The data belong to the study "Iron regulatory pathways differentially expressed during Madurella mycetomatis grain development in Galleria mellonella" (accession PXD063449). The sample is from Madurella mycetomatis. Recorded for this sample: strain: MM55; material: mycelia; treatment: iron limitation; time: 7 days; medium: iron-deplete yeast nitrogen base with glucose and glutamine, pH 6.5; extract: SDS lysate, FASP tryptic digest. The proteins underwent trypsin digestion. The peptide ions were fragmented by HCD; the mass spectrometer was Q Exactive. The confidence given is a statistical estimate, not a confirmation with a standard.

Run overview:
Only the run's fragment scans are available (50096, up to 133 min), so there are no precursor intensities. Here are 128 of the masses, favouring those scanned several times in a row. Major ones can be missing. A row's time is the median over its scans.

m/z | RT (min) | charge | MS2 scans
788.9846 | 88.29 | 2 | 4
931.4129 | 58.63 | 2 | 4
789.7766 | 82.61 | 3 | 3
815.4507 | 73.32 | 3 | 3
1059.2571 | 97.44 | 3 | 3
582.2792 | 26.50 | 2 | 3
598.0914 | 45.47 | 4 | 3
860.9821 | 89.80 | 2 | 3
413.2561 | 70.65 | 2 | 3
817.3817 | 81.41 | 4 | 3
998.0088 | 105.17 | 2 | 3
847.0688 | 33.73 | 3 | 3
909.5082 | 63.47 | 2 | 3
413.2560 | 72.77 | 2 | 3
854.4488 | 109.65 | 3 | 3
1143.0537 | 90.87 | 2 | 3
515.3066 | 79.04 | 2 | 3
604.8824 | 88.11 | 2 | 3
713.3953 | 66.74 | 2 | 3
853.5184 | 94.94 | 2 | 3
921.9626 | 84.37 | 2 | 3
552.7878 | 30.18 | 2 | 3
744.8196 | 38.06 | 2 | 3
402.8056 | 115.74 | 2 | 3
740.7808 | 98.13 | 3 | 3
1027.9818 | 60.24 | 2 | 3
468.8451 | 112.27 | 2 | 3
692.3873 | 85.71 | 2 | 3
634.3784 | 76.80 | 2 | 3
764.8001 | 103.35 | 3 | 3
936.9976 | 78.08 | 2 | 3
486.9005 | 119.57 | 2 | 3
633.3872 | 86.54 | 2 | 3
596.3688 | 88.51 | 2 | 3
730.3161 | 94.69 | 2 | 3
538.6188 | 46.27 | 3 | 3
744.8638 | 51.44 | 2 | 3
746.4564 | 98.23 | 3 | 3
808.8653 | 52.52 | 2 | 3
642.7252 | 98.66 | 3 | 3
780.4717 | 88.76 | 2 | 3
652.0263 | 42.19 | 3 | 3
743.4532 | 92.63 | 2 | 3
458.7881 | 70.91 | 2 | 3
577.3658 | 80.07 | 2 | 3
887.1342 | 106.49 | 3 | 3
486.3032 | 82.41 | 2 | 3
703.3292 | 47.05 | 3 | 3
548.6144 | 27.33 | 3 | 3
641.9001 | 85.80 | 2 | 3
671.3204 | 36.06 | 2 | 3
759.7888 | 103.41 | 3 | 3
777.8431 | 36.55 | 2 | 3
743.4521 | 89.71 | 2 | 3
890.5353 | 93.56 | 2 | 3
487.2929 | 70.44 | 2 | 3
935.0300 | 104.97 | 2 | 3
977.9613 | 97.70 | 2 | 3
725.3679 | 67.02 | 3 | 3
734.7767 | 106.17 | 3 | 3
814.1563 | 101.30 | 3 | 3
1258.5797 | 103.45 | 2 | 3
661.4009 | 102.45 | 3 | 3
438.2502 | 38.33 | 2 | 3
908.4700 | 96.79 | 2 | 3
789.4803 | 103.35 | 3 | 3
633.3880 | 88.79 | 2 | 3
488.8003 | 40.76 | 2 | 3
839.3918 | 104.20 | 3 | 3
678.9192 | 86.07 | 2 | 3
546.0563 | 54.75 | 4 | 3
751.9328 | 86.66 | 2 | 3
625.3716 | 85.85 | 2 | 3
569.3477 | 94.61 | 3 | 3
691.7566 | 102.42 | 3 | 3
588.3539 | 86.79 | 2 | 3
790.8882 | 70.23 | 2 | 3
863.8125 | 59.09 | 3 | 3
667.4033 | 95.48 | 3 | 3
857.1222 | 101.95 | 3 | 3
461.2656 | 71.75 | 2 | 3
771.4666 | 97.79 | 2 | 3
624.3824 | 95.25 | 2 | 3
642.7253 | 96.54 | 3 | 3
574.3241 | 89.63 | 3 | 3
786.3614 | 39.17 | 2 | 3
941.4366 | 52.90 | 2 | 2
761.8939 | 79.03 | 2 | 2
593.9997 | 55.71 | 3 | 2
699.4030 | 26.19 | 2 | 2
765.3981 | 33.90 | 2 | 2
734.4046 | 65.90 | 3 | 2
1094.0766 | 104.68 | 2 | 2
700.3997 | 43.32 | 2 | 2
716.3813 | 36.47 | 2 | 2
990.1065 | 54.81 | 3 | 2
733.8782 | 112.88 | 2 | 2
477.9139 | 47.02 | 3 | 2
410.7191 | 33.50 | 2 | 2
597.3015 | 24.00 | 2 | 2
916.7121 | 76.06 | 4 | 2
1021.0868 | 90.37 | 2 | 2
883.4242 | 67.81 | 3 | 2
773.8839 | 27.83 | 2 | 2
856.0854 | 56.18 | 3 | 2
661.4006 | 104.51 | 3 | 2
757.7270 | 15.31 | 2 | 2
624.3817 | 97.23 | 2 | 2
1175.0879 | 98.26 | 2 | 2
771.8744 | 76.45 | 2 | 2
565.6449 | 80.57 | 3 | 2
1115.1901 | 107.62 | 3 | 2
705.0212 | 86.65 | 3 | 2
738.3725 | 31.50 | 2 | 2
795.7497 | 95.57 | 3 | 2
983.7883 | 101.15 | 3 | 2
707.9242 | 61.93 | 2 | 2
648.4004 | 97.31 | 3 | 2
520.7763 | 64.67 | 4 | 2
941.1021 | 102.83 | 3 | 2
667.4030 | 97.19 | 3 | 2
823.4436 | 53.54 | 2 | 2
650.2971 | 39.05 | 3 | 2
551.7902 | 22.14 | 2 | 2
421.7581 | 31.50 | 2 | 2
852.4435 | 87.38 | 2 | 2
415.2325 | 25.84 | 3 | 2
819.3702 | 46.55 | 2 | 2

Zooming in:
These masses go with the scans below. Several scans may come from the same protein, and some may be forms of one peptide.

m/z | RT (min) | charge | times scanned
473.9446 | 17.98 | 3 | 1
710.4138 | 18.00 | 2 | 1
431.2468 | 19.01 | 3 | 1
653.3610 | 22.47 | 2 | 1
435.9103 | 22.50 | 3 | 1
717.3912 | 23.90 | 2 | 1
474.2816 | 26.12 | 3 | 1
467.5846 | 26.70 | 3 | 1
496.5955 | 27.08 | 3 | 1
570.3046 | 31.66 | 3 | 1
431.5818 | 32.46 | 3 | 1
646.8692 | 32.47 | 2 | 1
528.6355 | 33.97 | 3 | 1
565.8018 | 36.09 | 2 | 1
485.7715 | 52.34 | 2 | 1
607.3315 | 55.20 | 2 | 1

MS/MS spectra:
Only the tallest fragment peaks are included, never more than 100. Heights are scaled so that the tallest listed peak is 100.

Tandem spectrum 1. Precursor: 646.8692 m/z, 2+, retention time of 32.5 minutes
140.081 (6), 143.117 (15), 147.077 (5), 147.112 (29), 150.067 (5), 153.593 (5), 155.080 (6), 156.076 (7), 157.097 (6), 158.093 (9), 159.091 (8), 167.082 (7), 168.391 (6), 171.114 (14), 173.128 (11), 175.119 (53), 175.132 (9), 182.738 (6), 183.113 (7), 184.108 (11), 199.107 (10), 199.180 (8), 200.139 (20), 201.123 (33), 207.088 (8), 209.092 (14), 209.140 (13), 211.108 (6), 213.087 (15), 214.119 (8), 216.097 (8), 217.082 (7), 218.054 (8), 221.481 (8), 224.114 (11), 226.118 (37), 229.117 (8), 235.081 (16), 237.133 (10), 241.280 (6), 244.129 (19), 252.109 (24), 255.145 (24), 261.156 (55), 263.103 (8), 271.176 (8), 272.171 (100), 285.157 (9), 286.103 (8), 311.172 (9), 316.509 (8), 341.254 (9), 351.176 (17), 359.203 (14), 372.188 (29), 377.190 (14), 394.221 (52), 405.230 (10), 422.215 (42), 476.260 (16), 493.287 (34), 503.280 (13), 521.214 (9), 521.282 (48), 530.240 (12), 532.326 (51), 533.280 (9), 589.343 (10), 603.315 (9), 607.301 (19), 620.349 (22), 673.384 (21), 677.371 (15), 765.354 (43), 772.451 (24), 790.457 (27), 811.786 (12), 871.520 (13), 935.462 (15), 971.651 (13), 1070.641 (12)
Best hit: GLNHVVGLIENK, almost certain
Identified fragments: {"143.117": "a2", "147.112": "y1", "171.114": "b2", "244.129": "y2-NH3", "261.156": "y2", "285.157": "b3", "351.176": "internal NHV", "372.188": "y3-H2O", "394.221": "a4", "422.215": "b4", "493.287": "a5", "503.280": "y4", "521.282": "b5", "603.315": "b6-NH3", "620.349": "b6", "673.384": "y6", "677.371": "b7", "772.451": "y7", "790.457": "b8", "871.520": "y8"}

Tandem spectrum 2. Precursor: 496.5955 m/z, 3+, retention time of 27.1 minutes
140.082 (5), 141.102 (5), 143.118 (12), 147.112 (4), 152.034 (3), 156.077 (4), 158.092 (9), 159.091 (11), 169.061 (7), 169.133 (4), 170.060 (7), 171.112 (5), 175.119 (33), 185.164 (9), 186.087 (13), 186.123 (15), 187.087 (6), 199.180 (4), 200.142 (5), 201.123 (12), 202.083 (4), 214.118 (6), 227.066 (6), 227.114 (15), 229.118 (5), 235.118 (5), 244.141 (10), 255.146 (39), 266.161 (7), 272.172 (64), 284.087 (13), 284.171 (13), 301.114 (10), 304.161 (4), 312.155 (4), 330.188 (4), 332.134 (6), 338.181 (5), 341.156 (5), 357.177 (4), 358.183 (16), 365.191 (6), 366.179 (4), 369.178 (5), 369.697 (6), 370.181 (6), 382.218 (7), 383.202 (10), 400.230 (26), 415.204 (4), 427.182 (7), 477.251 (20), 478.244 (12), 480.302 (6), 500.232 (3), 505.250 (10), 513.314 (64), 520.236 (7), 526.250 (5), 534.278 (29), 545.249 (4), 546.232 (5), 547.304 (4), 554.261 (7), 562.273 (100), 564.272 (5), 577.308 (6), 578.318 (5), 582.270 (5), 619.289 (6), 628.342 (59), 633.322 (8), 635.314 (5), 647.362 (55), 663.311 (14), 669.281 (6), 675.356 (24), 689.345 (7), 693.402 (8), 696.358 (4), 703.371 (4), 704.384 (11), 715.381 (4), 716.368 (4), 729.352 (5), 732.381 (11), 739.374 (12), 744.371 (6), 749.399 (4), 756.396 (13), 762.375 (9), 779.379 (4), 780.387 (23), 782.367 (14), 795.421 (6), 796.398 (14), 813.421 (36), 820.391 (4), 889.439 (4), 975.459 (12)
Best hit: SRNFGIGQDIQPR, almost certain
Identified fragments: {"143.118": "internal GI-CO", "158.092": "y1-NH3", "171.112": "internal GI", "175.119": "y1", "186.087": "internal GQ", "201.123": "internal DI-CO", "227.114": "b2-NH3", "229.118": "internal DI", "244.141": "b2", "255.146": "y2-NH3", "272.172": "y2", "301.114": "internal GQD", "330.188": "a3", "338.181": "b6++", "341.156": "b3-NH3", "357.177": "internal QDI", "358.183": "b3", "369.697": "y6-H2O++", "382.218": "y3-H2O", "383.202": "y3-NH3", "400.230": "y3", "505.250": "b4", "513.314": "y4", "534.278": "a5", "545.249": "b5-NH3", "562.273": "b5", "628.342": "y5", "647.362": "a6", "675.356": "b6", "704.384": "a7", "732.381": "b7", "739.374": "y6-NH3", "756.396": "y6", "796.398": "y7-NH3", "813.421": "y7", "975.459": "b9"}

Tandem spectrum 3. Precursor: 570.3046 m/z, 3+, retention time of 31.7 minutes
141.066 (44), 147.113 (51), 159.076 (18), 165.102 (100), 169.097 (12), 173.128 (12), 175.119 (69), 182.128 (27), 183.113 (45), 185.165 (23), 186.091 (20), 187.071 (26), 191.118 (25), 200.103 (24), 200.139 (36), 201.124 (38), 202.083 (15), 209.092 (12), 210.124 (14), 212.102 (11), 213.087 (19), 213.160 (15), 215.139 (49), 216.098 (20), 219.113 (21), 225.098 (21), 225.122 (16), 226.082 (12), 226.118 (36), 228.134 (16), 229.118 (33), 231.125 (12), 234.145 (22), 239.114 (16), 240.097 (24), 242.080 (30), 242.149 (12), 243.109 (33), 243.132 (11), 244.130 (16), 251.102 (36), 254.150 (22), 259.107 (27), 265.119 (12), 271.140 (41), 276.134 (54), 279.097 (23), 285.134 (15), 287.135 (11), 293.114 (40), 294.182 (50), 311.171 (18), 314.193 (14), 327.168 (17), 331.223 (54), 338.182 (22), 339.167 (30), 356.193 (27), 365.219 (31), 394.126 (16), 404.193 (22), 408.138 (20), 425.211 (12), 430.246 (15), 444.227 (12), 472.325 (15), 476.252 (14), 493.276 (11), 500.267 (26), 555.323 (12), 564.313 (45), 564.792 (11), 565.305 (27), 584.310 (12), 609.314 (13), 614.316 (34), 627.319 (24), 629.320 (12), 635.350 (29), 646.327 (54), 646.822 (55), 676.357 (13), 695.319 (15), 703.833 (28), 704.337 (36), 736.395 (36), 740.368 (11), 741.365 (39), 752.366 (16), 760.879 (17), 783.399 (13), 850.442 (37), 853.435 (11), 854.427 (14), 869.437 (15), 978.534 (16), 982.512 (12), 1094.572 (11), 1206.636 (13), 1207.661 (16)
Best hit: FQQVLDKNTAAQAFK, almost certain
Identified fragments: {"147.113": "y1", "183.113": "y3++", "226.118": "internal TAA-H2O", "244.130": "internal TAA", "259.107": "b2-NH3", "271.140": "internal AAQ", "276.134": "b2", "287.135": "internal NTA", "294.182": "y2", "356.193": "internal QQV", "365.219": "y3", "404.193": "b3", "476.252": "y4-NH3", "493.276": "y4", "564.313": "y5", "564.792": "b10-NH3++", "635.350": "y6", "736.395": "y7", "850.442": "y8", "978.534": "y9", "1206.636": "y11"}

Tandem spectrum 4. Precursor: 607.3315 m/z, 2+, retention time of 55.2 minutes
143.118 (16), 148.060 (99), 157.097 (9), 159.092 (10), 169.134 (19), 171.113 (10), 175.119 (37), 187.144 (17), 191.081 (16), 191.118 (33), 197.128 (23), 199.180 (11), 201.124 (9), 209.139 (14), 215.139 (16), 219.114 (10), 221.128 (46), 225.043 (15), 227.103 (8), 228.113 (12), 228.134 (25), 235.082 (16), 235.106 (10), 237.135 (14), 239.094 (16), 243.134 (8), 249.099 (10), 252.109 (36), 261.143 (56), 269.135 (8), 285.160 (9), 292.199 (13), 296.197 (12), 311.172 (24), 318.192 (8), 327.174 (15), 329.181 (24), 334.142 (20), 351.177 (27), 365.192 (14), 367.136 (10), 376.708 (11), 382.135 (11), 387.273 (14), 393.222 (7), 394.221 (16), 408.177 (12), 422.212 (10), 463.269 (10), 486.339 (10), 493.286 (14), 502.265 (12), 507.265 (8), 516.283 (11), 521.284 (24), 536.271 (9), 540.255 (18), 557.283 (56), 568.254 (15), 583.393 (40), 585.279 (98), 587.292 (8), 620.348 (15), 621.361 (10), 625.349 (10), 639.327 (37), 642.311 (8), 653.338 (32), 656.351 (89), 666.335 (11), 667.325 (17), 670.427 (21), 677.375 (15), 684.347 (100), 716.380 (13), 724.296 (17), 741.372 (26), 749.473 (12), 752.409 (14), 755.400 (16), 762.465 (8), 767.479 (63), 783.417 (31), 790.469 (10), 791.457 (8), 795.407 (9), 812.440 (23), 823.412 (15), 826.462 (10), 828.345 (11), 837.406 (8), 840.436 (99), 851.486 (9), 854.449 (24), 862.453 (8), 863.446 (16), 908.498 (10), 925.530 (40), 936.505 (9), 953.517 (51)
Best hit: YGLNHVVGLIE, almost certain
Identified fragments: {"148.060": "y1", "243.134": "y2-H2O", "261.143": "y2", "351.177": "internal NHV", "365.192": "internal LNH", "393.222": "internal HVVG", "422.212": "internal GLNH", "557.283": "a5", "568.254": "b5-NH3", "585.279": "b5", "656.351": "a6", "666.335": "b6-H2O", "667.325": "b6-NH3", "684.347": "b6", "783.417": "b7", "812.440": "a8", "823.412": "b8-NH3", "840.436": "b8", "925.530": "a9", "953.517": "b9"}

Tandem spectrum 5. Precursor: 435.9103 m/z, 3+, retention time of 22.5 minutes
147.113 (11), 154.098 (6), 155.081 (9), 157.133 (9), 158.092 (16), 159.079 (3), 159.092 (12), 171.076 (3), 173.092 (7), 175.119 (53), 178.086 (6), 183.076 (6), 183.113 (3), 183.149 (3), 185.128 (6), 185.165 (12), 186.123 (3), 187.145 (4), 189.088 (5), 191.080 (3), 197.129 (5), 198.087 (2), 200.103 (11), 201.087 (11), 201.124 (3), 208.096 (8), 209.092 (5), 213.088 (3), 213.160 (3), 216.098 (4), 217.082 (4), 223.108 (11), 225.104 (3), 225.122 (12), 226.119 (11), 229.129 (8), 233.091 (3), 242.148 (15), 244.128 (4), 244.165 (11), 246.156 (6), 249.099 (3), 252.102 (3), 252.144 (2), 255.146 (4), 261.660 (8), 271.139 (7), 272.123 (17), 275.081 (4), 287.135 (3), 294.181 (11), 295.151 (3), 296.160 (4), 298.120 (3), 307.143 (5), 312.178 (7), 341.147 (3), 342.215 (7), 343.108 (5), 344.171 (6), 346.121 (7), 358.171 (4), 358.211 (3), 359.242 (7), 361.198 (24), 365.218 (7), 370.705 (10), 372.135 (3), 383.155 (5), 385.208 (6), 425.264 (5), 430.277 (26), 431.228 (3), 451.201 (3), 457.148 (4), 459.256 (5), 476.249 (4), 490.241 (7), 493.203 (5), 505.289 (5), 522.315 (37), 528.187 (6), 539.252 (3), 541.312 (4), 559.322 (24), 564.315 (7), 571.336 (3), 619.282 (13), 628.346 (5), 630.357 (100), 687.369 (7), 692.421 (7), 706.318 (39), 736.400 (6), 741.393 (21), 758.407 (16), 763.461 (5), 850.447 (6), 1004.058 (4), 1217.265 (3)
Relative to scan 3, the neutral mass is about 403.18 Da lighter. The peaks in common include scan 3's y1, y2, y3, y3++, y5, y7 and y8.
Best hit: VLDKNTAAQAFK, more likely than not
Identified fragments: {"147.113": "y1", "183.113": "y3++", "185.165": "a2", "213.160": "b2", "294.181": "y2", "365.218": "y3", "476.249": "y4-NH3", "564.315": "y5", "736.400": "y7", "850.447": "y8"}

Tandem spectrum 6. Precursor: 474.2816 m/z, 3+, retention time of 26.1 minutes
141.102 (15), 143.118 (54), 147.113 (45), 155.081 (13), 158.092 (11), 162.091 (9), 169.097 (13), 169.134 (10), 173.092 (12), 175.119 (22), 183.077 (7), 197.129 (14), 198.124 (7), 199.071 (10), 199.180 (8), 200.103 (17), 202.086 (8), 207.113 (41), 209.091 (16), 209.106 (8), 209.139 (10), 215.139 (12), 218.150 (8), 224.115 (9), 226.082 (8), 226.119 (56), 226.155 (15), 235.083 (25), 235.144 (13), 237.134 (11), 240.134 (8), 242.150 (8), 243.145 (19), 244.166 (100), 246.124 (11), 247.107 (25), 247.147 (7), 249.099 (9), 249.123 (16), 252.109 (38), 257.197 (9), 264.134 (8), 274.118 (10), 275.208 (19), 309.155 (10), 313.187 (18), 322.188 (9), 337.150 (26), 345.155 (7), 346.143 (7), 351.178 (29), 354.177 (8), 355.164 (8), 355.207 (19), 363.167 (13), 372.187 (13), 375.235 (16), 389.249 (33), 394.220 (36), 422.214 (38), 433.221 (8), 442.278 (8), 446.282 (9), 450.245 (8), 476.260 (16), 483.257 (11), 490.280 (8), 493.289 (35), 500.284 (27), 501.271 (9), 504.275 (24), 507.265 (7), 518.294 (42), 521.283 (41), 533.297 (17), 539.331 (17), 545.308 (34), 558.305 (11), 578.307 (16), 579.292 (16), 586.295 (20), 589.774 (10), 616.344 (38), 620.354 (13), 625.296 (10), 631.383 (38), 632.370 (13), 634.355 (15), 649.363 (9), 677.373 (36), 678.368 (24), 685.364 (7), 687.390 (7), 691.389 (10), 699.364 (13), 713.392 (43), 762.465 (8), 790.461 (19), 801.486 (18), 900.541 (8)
Relative to scan 1, this peptide measures about 128.10 Da heavier. Recurring here: scan 1's b4, b5, b6, b7, b8 and y1. Shifted by that mass: that scan's y2 to 389.249 (y3 here), y4 to 631.383 (y5 here), y6 to 801.486 (y7 here), y7 to 900.541 (y8 here).
Best hit: GLNHVVGLIENKK, almost certain
Identified fragments: {"143.118": "a2", "147.113": "y1", "257.197": "y2-H2O", "275.208": "y2", "351.178": "internal NHV", "354.177": "internal ENK-H2O", "372.187": "internal ENK", "389.249": "y3", "394.220": "a4", "422.214": "b4", "450.245": "internal NHVV", "493.289": "a5", "500.284": "y4-H2O", "501.271": "y4-NH3", "518.294": "y4", "521.283": "b5", "620.354": "b6", "631.383": "y5", "677.373": "b7", "762.465": "a8", "790.461": "b8", "801.486": "y7", "900.541": "y8"}

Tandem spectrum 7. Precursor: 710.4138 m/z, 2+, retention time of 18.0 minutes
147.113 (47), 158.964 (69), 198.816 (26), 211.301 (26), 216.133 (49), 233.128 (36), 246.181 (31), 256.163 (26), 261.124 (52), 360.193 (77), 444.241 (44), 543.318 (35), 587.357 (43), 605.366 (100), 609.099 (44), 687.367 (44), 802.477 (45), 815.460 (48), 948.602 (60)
Best hit: KEDVSKKPYVVK, highly likely
Identified fragments: {"147.113": "y1", "246.181": "y2", "360.193": "internal PYV", "605.366": "y5", "687.367": "b6", "815.460": "b7"}

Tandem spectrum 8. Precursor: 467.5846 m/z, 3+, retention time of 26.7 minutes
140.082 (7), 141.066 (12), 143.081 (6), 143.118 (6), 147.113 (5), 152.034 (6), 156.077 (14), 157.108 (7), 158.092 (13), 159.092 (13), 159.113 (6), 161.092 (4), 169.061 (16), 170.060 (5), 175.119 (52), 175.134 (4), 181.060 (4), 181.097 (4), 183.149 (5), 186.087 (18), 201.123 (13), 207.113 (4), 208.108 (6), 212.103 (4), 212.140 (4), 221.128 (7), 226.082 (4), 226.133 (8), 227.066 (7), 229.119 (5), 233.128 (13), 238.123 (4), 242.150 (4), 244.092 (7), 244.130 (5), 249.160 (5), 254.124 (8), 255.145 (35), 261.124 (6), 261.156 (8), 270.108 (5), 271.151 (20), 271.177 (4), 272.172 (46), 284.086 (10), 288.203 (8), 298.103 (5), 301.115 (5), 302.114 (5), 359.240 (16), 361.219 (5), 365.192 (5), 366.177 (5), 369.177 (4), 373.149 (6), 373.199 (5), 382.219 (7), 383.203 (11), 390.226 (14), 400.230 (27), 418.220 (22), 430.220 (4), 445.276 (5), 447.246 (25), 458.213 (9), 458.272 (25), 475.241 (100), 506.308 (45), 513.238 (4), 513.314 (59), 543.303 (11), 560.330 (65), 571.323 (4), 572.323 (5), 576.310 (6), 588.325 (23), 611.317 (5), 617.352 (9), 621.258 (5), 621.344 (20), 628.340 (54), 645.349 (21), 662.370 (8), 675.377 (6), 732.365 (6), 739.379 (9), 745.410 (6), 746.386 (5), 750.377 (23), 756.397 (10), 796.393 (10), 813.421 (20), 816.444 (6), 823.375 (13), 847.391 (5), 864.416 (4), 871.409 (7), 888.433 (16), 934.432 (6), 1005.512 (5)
Compared with scan 2, this peptide measures about 87.03 Da lighter. The peaks in common include that scan's y1, y2, y3, y4, y5, y6 and y7. Moved by the same mass: scan 2's b3 to 271.151 (b2 here), b4 to 418.220 (b3 here), b5 to 475.241 (b4 here), b6 to 588.325 (b5 here), b7 to 645.349 (b6 here).
Best hit: RNFGIGQDIQPR, almost certain
Identified fragments: {"157.108": "y1-H2O", "158.092": "y1-NH3", "175.119": "y1", "186.087": "internal GQ", "229.119": "b4-H2O++", "238.123": "b4++", "242.150": "internal IQ", "244.092": "internal QD", "254.124": "b2-NH3", "255.145": "y2-NH3", "271.151": "b2", "272.172": "y2", "301.115": "internal GQD", "382.219": "y3-H2O", "383.203": "y3-NH3", "390.226": "a3", "400.230": "y3", "418.220": "b3", "447.246": "a4", "458.213": "b4-NH3", "475.241": "b4", "513.314": "y4", "560.330": "a5", "588.325": "b5", "611.317": "y5-NH3", "617.352": "a6", "628.340": "y5", "645.349": "b6", "739.379": "y6-NH3", "756.397": "y6", "796.393": "y7-NH3", "813.421": "y7", "871.409": "b8-NH3", "888.433": "b8"}

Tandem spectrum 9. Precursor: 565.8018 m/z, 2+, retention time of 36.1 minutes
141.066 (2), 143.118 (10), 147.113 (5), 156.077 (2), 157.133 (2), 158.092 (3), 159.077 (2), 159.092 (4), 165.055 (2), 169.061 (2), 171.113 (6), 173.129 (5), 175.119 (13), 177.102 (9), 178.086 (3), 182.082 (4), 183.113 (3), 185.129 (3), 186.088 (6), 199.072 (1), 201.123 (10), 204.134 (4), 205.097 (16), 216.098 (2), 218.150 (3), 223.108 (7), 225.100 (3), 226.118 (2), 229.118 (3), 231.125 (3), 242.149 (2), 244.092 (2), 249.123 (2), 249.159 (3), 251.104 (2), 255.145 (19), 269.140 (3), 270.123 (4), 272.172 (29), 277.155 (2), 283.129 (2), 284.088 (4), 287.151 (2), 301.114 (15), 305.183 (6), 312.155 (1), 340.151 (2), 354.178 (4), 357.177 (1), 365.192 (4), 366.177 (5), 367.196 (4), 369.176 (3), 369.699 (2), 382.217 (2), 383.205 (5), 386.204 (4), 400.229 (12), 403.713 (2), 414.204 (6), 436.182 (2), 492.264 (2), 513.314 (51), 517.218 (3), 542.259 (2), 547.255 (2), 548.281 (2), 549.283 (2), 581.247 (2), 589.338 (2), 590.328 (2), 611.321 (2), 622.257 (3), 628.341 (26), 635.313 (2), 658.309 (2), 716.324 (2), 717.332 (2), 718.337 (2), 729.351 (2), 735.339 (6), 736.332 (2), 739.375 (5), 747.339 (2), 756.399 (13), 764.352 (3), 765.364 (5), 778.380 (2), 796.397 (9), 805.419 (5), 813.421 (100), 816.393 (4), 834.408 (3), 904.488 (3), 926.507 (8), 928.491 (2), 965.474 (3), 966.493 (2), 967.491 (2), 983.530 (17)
Against scan 8, this peptide measures about 270.14 Da lighter. The peaks in common include that scan's y1, y2, y3, y4, y5, y6 and y7. Moved by the same mass: that scan's b4 to 205.097 (b2 here).
Best hit: FGIGQDIQPR, almost certain
Identified fragments: {"143.118": "internal GI-CO", "158.092": "y1-NH3", "171.113": "internal GI", "175.119": "y1", "177.102": "a2", "186.088": "internal GQ", "201.123": "internal DI-CO", "205.097": "b2", "216.098": "internal QD-CO", "226.118": "internal QP", "229.118": "internal DI", "242.149": "internal IQ", "244.092": "internal QD", "255.145": "y2-NH3", "272.172": "y2", "301.114": "internal GQD", "357.177": "internal QDI", "369.699": "y6-H2O++", "382.217": "y3-H2O", "383.205": "y3-NH3", "400.229": "y3", "492.264": "y9++", "513.314": "y4", "611.321": "y5-NH3", "628.341": "y5", "739.375": "y6-NH3", "756.399": "y6", "796.397": "y7-NH3", "813.421": "y7", "926.507": "y8", "966.493": "y9-NH3", "967.491": "y9-NH3 13C", "983.530": "y9"}

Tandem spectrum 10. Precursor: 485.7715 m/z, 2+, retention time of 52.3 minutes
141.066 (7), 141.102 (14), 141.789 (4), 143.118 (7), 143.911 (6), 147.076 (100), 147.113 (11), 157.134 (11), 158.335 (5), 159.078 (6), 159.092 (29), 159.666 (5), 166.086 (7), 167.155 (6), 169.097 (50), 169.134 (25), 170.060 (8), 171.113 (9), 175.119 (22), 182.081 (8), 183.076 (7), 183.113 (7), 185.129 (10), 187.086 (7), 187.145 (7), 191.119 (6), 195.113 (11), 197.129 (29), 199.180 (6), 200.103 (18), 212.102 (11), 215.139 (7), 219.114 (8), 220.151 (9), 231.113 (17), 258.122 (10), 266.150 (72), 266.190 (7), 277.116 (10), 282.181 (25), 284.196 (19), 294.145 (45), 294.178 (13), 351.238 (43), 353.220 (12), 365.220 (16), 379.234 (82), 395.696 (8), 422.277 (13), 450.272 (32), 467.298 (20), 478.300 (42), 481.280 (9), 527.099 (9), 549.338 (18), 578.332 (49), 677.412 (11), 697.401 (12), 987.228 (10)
Best hit: VPPAIAQFQ, almost certain
Identified fragments: {"147.076": "y1", "169.134": "a2", "197.129": "b2", "266.150": "internal PPA", "266.190": "a3", "277.116": "y2-NH3", "282.181": "internal PAI", "294.145": "y2", "294.178": "b3", "353.220": "internal PAIA", "365.220": "b4", "379.234": "internal PPAI", "450.272": "internal PPAIA", "478.300": "b5", "481.280": "internal PAIAQ", "549.338": "b6", "578.332": "internal PPAIAQ"}

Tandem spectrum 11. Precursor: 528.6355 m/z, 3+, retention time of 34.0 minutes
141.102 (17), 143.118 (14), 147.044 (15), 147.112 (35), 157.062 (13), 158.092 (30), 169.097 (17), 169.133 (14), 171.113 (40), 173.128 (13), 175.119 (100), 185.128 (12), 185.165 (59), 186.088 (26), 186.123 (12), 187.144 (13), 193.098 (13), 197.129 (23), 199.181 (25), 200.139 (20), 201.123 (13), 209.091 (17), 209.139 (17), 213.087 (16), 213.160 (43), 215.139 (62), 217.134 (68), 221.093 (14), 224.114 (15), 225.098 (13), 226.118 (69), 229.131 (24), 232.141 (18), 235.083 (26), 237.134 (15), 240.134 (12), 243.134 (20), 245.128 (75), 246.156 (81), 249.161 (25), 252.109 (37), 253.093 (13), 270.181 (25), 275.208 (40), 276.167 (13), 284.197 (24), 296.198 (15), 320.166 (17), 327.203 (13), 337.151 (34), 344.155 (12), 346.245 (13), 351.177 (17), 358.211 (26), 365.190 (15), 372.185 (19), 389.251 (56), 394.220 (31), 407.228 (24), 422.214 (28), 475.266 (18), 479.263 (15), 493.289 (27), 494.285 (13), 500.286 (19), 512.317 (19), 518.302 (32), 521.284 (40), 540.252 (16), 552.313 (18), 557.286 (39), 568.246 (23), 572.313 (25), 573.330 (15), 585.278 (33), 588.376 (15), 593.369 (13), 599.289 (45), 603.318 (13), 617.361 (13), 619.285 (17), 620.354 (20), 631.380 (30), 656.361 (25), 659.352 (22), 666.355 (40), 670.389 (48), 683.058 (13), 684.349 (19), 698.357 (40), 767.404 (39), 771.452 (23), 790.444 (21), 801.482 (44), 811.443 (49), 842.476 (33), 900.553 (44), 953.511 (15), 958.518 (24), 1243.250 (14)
Relative to scan 6, this peptide measures about 163.06 Da heavier. Recurring here: scan 6's y1, y2, y3, y4, y5, y7 and y8. Shifted by that mass: that scan's b4 to 585.278 (b5 here), b5 to 684.349 (b6 here), b8 to 953.511 (b9 here).
Best hit: YGLNHVVGLIENKK, almost certain
Identified fragments: {"147.112": "y1", "193.098": "a2", "221.093": "b2", "275.208": "y2", "389.251": "y3", "500.286": "y4-H2O", "518.302": "y4", "557.286": "a5", "568.246": "b5-NH3", "585.278": "b5", "617.361": "y11-NH3++", "631.380": "y5", "684.349": "b6", "801.482": "y7", "900.553": "y8", "953.511": "b9"}

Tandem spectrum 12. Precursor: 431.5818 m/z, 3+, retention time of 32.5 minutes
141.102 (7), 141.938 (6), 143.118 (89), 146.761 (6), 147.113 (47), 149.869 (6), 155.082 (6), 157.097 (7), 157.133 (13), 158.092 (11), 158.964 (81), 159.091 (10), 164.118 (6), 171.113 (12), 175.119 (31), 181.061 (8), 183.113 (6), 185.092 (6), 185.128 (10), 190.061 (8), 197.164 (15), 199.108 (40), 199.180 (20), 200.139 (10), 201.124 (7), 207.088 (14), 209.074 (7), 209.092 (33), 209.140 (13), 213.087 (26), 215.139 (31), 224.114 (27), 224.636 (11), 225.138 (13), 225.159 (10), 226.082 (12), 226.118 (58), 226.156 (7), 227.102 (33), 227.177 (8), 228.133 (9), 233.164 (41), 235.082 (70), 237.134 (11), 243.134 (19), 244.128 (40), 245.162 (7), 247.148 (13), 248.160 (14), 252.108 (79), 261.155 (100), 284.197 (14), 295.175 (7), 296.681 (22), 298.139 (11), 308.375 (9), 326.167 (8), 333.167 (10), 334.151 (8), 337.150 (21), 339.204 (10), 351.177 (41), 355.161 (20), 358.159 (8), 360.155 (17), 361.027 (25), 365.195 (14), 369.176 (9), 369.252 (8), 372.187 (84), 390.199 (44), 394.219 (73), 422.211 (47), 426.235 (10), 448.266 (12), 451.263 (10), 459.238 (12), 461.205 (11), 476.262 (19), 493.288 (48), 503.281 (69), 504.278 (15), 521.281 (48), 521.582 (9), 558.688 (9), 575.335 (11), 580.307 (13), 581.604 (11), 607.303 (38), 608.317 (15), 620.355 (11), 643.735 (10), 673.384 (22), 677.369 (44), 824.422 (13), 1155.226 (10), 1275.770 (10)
Same neutral mass as scan 1, in a different charge state and at about the same time. Recurring here: that scan's b4, b5, b6, b7, y1, y2, y4 and y6.
Best hit: GLNHVVGLIENK, almost certain
Identified fragments: {"143.118": "a2", "147.113": "y1", "171.113": "b2", "244.128": "y2-NH3", "261.155": "y2", "284.197": "internal GLI", "351.177": "internal NHV", "365.195": "internal LNH", "372.187": "y3-H2O", "390.199": "y3", "394.219": "a4", "422.211": "b4", "493.288": "a5", "503.281": "y4", "521.281": "b5", "620.355": "b6", "673.384": "y6", "677.369": "b7"}

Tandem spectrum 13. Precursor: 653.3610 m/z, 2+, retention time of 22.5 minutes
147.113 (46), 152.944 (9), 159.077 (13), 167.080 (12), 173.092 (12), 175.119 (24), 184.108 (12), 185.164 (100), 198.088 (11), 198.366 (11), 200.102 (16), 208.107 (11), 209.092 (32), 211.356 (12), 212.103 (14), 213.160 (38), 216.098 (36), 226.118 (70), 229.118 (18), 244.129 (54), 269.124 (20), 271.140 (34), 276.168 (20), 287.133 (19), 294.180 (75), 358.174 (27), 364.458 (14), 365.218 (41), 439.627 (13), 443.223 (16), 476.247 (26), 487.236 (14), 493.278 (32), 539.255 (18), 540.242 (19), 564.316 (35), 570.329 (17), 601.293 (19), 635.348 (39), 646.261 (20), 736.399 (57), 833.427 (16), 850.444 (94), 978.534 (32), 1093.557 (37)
Against scan 3, the neutral mass is about 403.18 Da lighter. The peaks in common include scan 3's y2, y3, y4, y5, y6, y7, y8 and y9.
Best hit: VLDKNTAAQAFK, almost certain
Identified fragments: {"147.113": "y1", "173.092": "internal TA", "185.164": "a2", "198.088": "internal NT-H2O", "200.102": "internal AQ", "213.160": "b2", "216.098": "internal NT", "229.118": "internal LD", "244.129": "internal DK", "269.124": "internal NTA-H2O", "271.140": "internal AAQ", "276.168": "y2-H2O", "287.133": "internal NTA", "294.180": "y2", "358.174": "internal DKN", "365.218": "y3", "476.247": "y4-NH3", "493.278": "y4", "564.316": "y5", "570.329": "b5", "635.348": "y6", "736.399": "y7", "833.427": "y8-NH3", "850.444": "y8", "978.534": "y9", "1093.557": "y10"}

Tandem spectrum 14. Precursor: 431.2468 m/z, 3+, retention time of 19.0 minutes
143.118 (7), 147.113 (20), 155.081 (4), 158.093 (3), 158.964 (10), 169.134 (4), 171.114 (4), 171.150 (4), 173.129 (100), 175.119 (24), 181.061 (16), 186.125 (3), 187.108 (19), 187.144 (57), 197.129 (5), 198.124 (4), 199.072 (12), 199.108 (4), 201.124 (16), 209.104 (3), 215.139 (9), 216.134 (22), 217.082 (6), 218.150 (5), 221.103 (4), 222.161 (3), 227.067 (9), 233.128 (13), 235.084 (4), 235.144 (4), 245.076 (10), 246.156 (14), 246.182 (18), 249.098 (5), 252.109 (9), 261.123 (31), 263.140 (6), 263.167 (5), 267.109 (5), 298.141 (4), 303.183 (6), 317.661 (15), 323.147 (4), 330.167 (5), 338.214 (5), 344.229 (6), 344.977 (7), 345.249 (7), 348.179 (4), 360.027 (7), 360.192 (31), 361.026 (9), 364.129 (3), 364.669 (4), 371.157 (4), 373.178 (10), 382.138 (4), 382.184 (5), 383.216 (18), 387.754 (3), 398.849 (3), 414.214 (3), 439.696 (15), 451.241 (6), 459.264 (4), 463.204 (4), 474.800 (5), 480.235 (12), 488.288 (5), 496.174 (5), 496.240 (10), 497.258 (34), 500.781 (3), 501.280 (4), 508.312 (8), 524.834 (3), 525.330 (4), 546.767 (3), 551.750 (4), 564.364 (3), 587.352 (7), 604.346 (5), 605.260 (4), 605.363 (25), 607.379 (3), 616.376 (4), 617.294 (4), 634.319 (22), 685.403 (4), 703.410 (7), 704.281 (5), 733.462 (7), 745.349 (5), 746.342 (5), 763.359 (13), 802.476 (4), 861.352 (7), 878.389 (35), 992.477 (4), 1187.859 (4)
Against scan 7, this peptide measures about 128.09 Da lighter. Recurring here: scan 7's y1, y2 and y5.
Best hit: EDVSKKPYVVK, almost certain
Identified fragments: {"147.113": "y1", "173.129": "y3++", "217.082": "a2", "227.067": "b2-H2O", "245.076": "b2", "246.182": "y2", "303.183": "y5++", "344.229": "internal SKK", "345.249": "y3", "360.192": "internal PYV", "474.800": "y8++", "488.288": "internal KPYV", "508.312": "y4", "605.363": "y5", "733.462": "y6"}
Likely co-fragmented peptide: SLTLDEHNHAR, 3+, precursor 431.55. Ions: y1 175.119, b2 201.124, y2 246.156, y3 383.216, y4 497.258, y5 634.319, y6 763.359, y7 878.389

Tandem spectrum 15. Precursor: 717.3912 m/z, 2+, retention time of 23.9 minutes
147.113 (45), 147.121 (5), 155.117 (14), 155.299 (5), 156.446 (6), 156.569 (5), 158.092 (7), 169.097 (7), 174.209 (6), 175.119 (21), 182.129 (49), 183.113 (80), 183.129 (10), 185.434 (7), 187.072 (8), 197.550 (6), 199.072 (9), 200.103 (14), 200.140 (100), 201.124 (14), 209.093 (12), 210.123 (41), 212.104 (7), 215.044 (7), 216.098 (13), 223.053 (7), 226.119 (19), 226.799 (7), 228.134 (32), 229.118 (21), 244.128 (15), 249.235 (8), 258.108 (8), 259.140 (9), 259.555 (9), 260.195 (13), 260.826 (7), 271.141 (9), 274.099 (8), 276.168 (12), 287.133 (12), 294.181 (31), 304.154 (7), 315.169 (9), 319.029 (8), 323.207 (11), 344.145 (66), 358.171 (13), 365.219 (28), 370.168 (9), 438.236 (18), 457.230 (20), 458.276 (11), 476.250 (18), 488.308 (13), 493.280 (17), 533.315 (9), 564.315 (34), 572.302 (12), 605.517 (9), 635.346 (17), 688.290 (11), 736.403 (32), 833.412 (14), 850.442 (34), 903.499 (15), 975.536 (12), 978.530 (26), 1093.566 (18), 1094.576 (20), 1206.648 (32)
Relative to scan 13, the neutral mass is about 128.06 Da heavier. Recurring here: that scan's y3, y4, y5, y6, y7, y8, y9 and y10.
Best hit: QVLDKNTAAQAFK, almost certain
Identified fragments: {"147.113": "y1", "200.103": "internal AQ", "200.140": "a2", "201.124": "internal LD-CO", "210.123": "b2-H2O", "216.098": "internal NT", "228.134": "b2", "229.118": "internal LD", "244.128": "internal DK", "271.141": "internal AAQ", "276.168": "y2-H2O", "287.133": "internal NTA", "294.181": "y2", "323.207": "b3-H2O", "358.171": "internal DKN", "365.219": "y3", "438.236": "b4-H2O", "476.250": "y4-NH3", "493.280": "y4", "564.315": "y5", "635.346": "y6", "736.403": "y7", "833.412": "y8-NH3", "850.442": "y8", "978.530": "y9", "1093.566": "y10", "1094.576": "y10 13C", "1206.648": "y11"}

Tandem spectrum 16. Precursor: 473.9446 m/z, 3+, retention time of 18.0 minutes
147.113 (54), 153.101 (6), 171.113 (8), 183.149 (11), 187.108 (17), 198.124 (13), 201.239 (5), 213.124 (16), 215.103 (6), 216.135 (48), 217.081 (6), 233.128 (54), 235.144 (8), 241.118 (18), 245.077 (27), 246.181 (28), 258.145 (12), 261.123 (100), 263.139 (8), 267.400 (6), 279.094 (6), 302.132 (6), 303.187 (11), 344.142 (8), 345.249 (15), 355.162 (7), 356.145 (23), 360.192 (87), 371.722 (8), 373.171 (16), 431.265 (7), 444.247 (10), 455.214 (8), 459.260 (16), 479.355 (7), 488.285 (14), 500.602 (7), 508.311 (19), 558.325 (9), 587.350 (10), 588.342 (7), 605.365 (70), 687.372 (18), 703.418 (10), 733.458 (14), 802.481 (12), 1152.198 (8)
The same neutral mass as scan 7, at another charge and at about the same time. Recurring here: scan 7's b6, y1, y2 and y5.
Best hit: KEDVSKKPYVVK, almost certain
Identified fragments: {"147.113": "y1", "241.118": "b2-NH3", "246.181": "y2", "258.145": "b2", "302.132": "internal DVS", "303.187": "y5++", "345.249": "y3", "355.162": "b3-H2O", "356.145": "b3-NH3", "360.192": "internal PYV", "373.171": "b3", "455.214": "b4-NH3", "459.260": "internal PYVV", "488.285": "internal KPYV", "508.311": "y4", "588.342": "y5-NH3", "605.365": "y5", "687.372": "b6", "733.458": "y6"}

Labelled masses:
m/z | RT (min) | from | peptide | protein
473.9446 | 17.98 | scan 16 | KEDVSKKPYVVK | 60S ribosomal protein L8 (A0A175VVQ7)
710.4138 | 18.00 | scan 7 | KEDVSKKPYVVK | 60S ribosomal protein L8 (A0A175VVQ7)
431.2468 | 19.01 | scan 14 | EDVSKKPYVVK | 60S ribosomal protein L8 (A0A175VVQ7)
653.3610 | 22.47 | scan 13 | VLDKNTAAQAFK | 60S ribosomal protein L8 (A0A175VVQ7)
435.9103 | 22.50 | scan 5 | VLDKNTAAQAFK (uncertain) | 60S ribosomal protein L8 (A0A175VVQ7), if the peptide is right
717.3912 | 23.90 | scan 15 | QVLDKNTAAQAFK | 60S ribosomal protein L8 (A0A175VVQ7)
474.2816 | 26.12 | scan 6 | GLNHVVGLIENKK | 60S ribosomal protein L8 (A0A175VVQ7)
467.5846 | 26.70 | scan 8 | RNFGIGQDIQPR | 60S ribosomal protein L8 (A0A175VVQ7)
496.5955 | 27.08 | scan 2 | SRNFGIGQDIQPR | 60S ribosomal protein L8 (A0A175VVQ7)
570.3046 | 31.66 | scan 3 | FQQVLDKNTAAQAFK | 60S ribosomal protein L8 (A0A175VVQ7)
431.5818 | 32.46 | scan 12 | GLNHVVGLIENK | 60S ribosomal protein L8 (A0A175VVQ7)
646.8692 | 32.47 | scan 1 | GLNHVVGLIENK | 60S ribosomal protein L8 (A0A175VVQ7)
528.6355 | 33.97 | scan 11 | YGLNHVVGLIENKK | 60S ribosomal protein L8 (A0A175VVQ7)
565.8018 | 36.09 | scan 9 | FGIGQDIQPR | 60S ribosomal protein L8 (A0A175VVQ7)
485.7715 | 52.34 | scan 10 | VPPAIAQFQ | 60S ribosomal protein L8 (A0A175VVQ7)
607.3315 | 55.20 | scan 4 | YGLNHVVGLIE | 60S ribosomal protein L8 (A0A175VVQ7)

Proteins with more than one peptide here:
- Scans 1, 2, 3, 4, 6, 7, 8, 9, 10, 11, 12, 13, 14, 15 and 16: 13 peptides of 60S ribosomal protein L8 (MMYC01_206760, A0A175VVQ7). These scans cover residues 22-34, 62-83 and 113-138 of its 250 residues. Scan 5 may belong here too.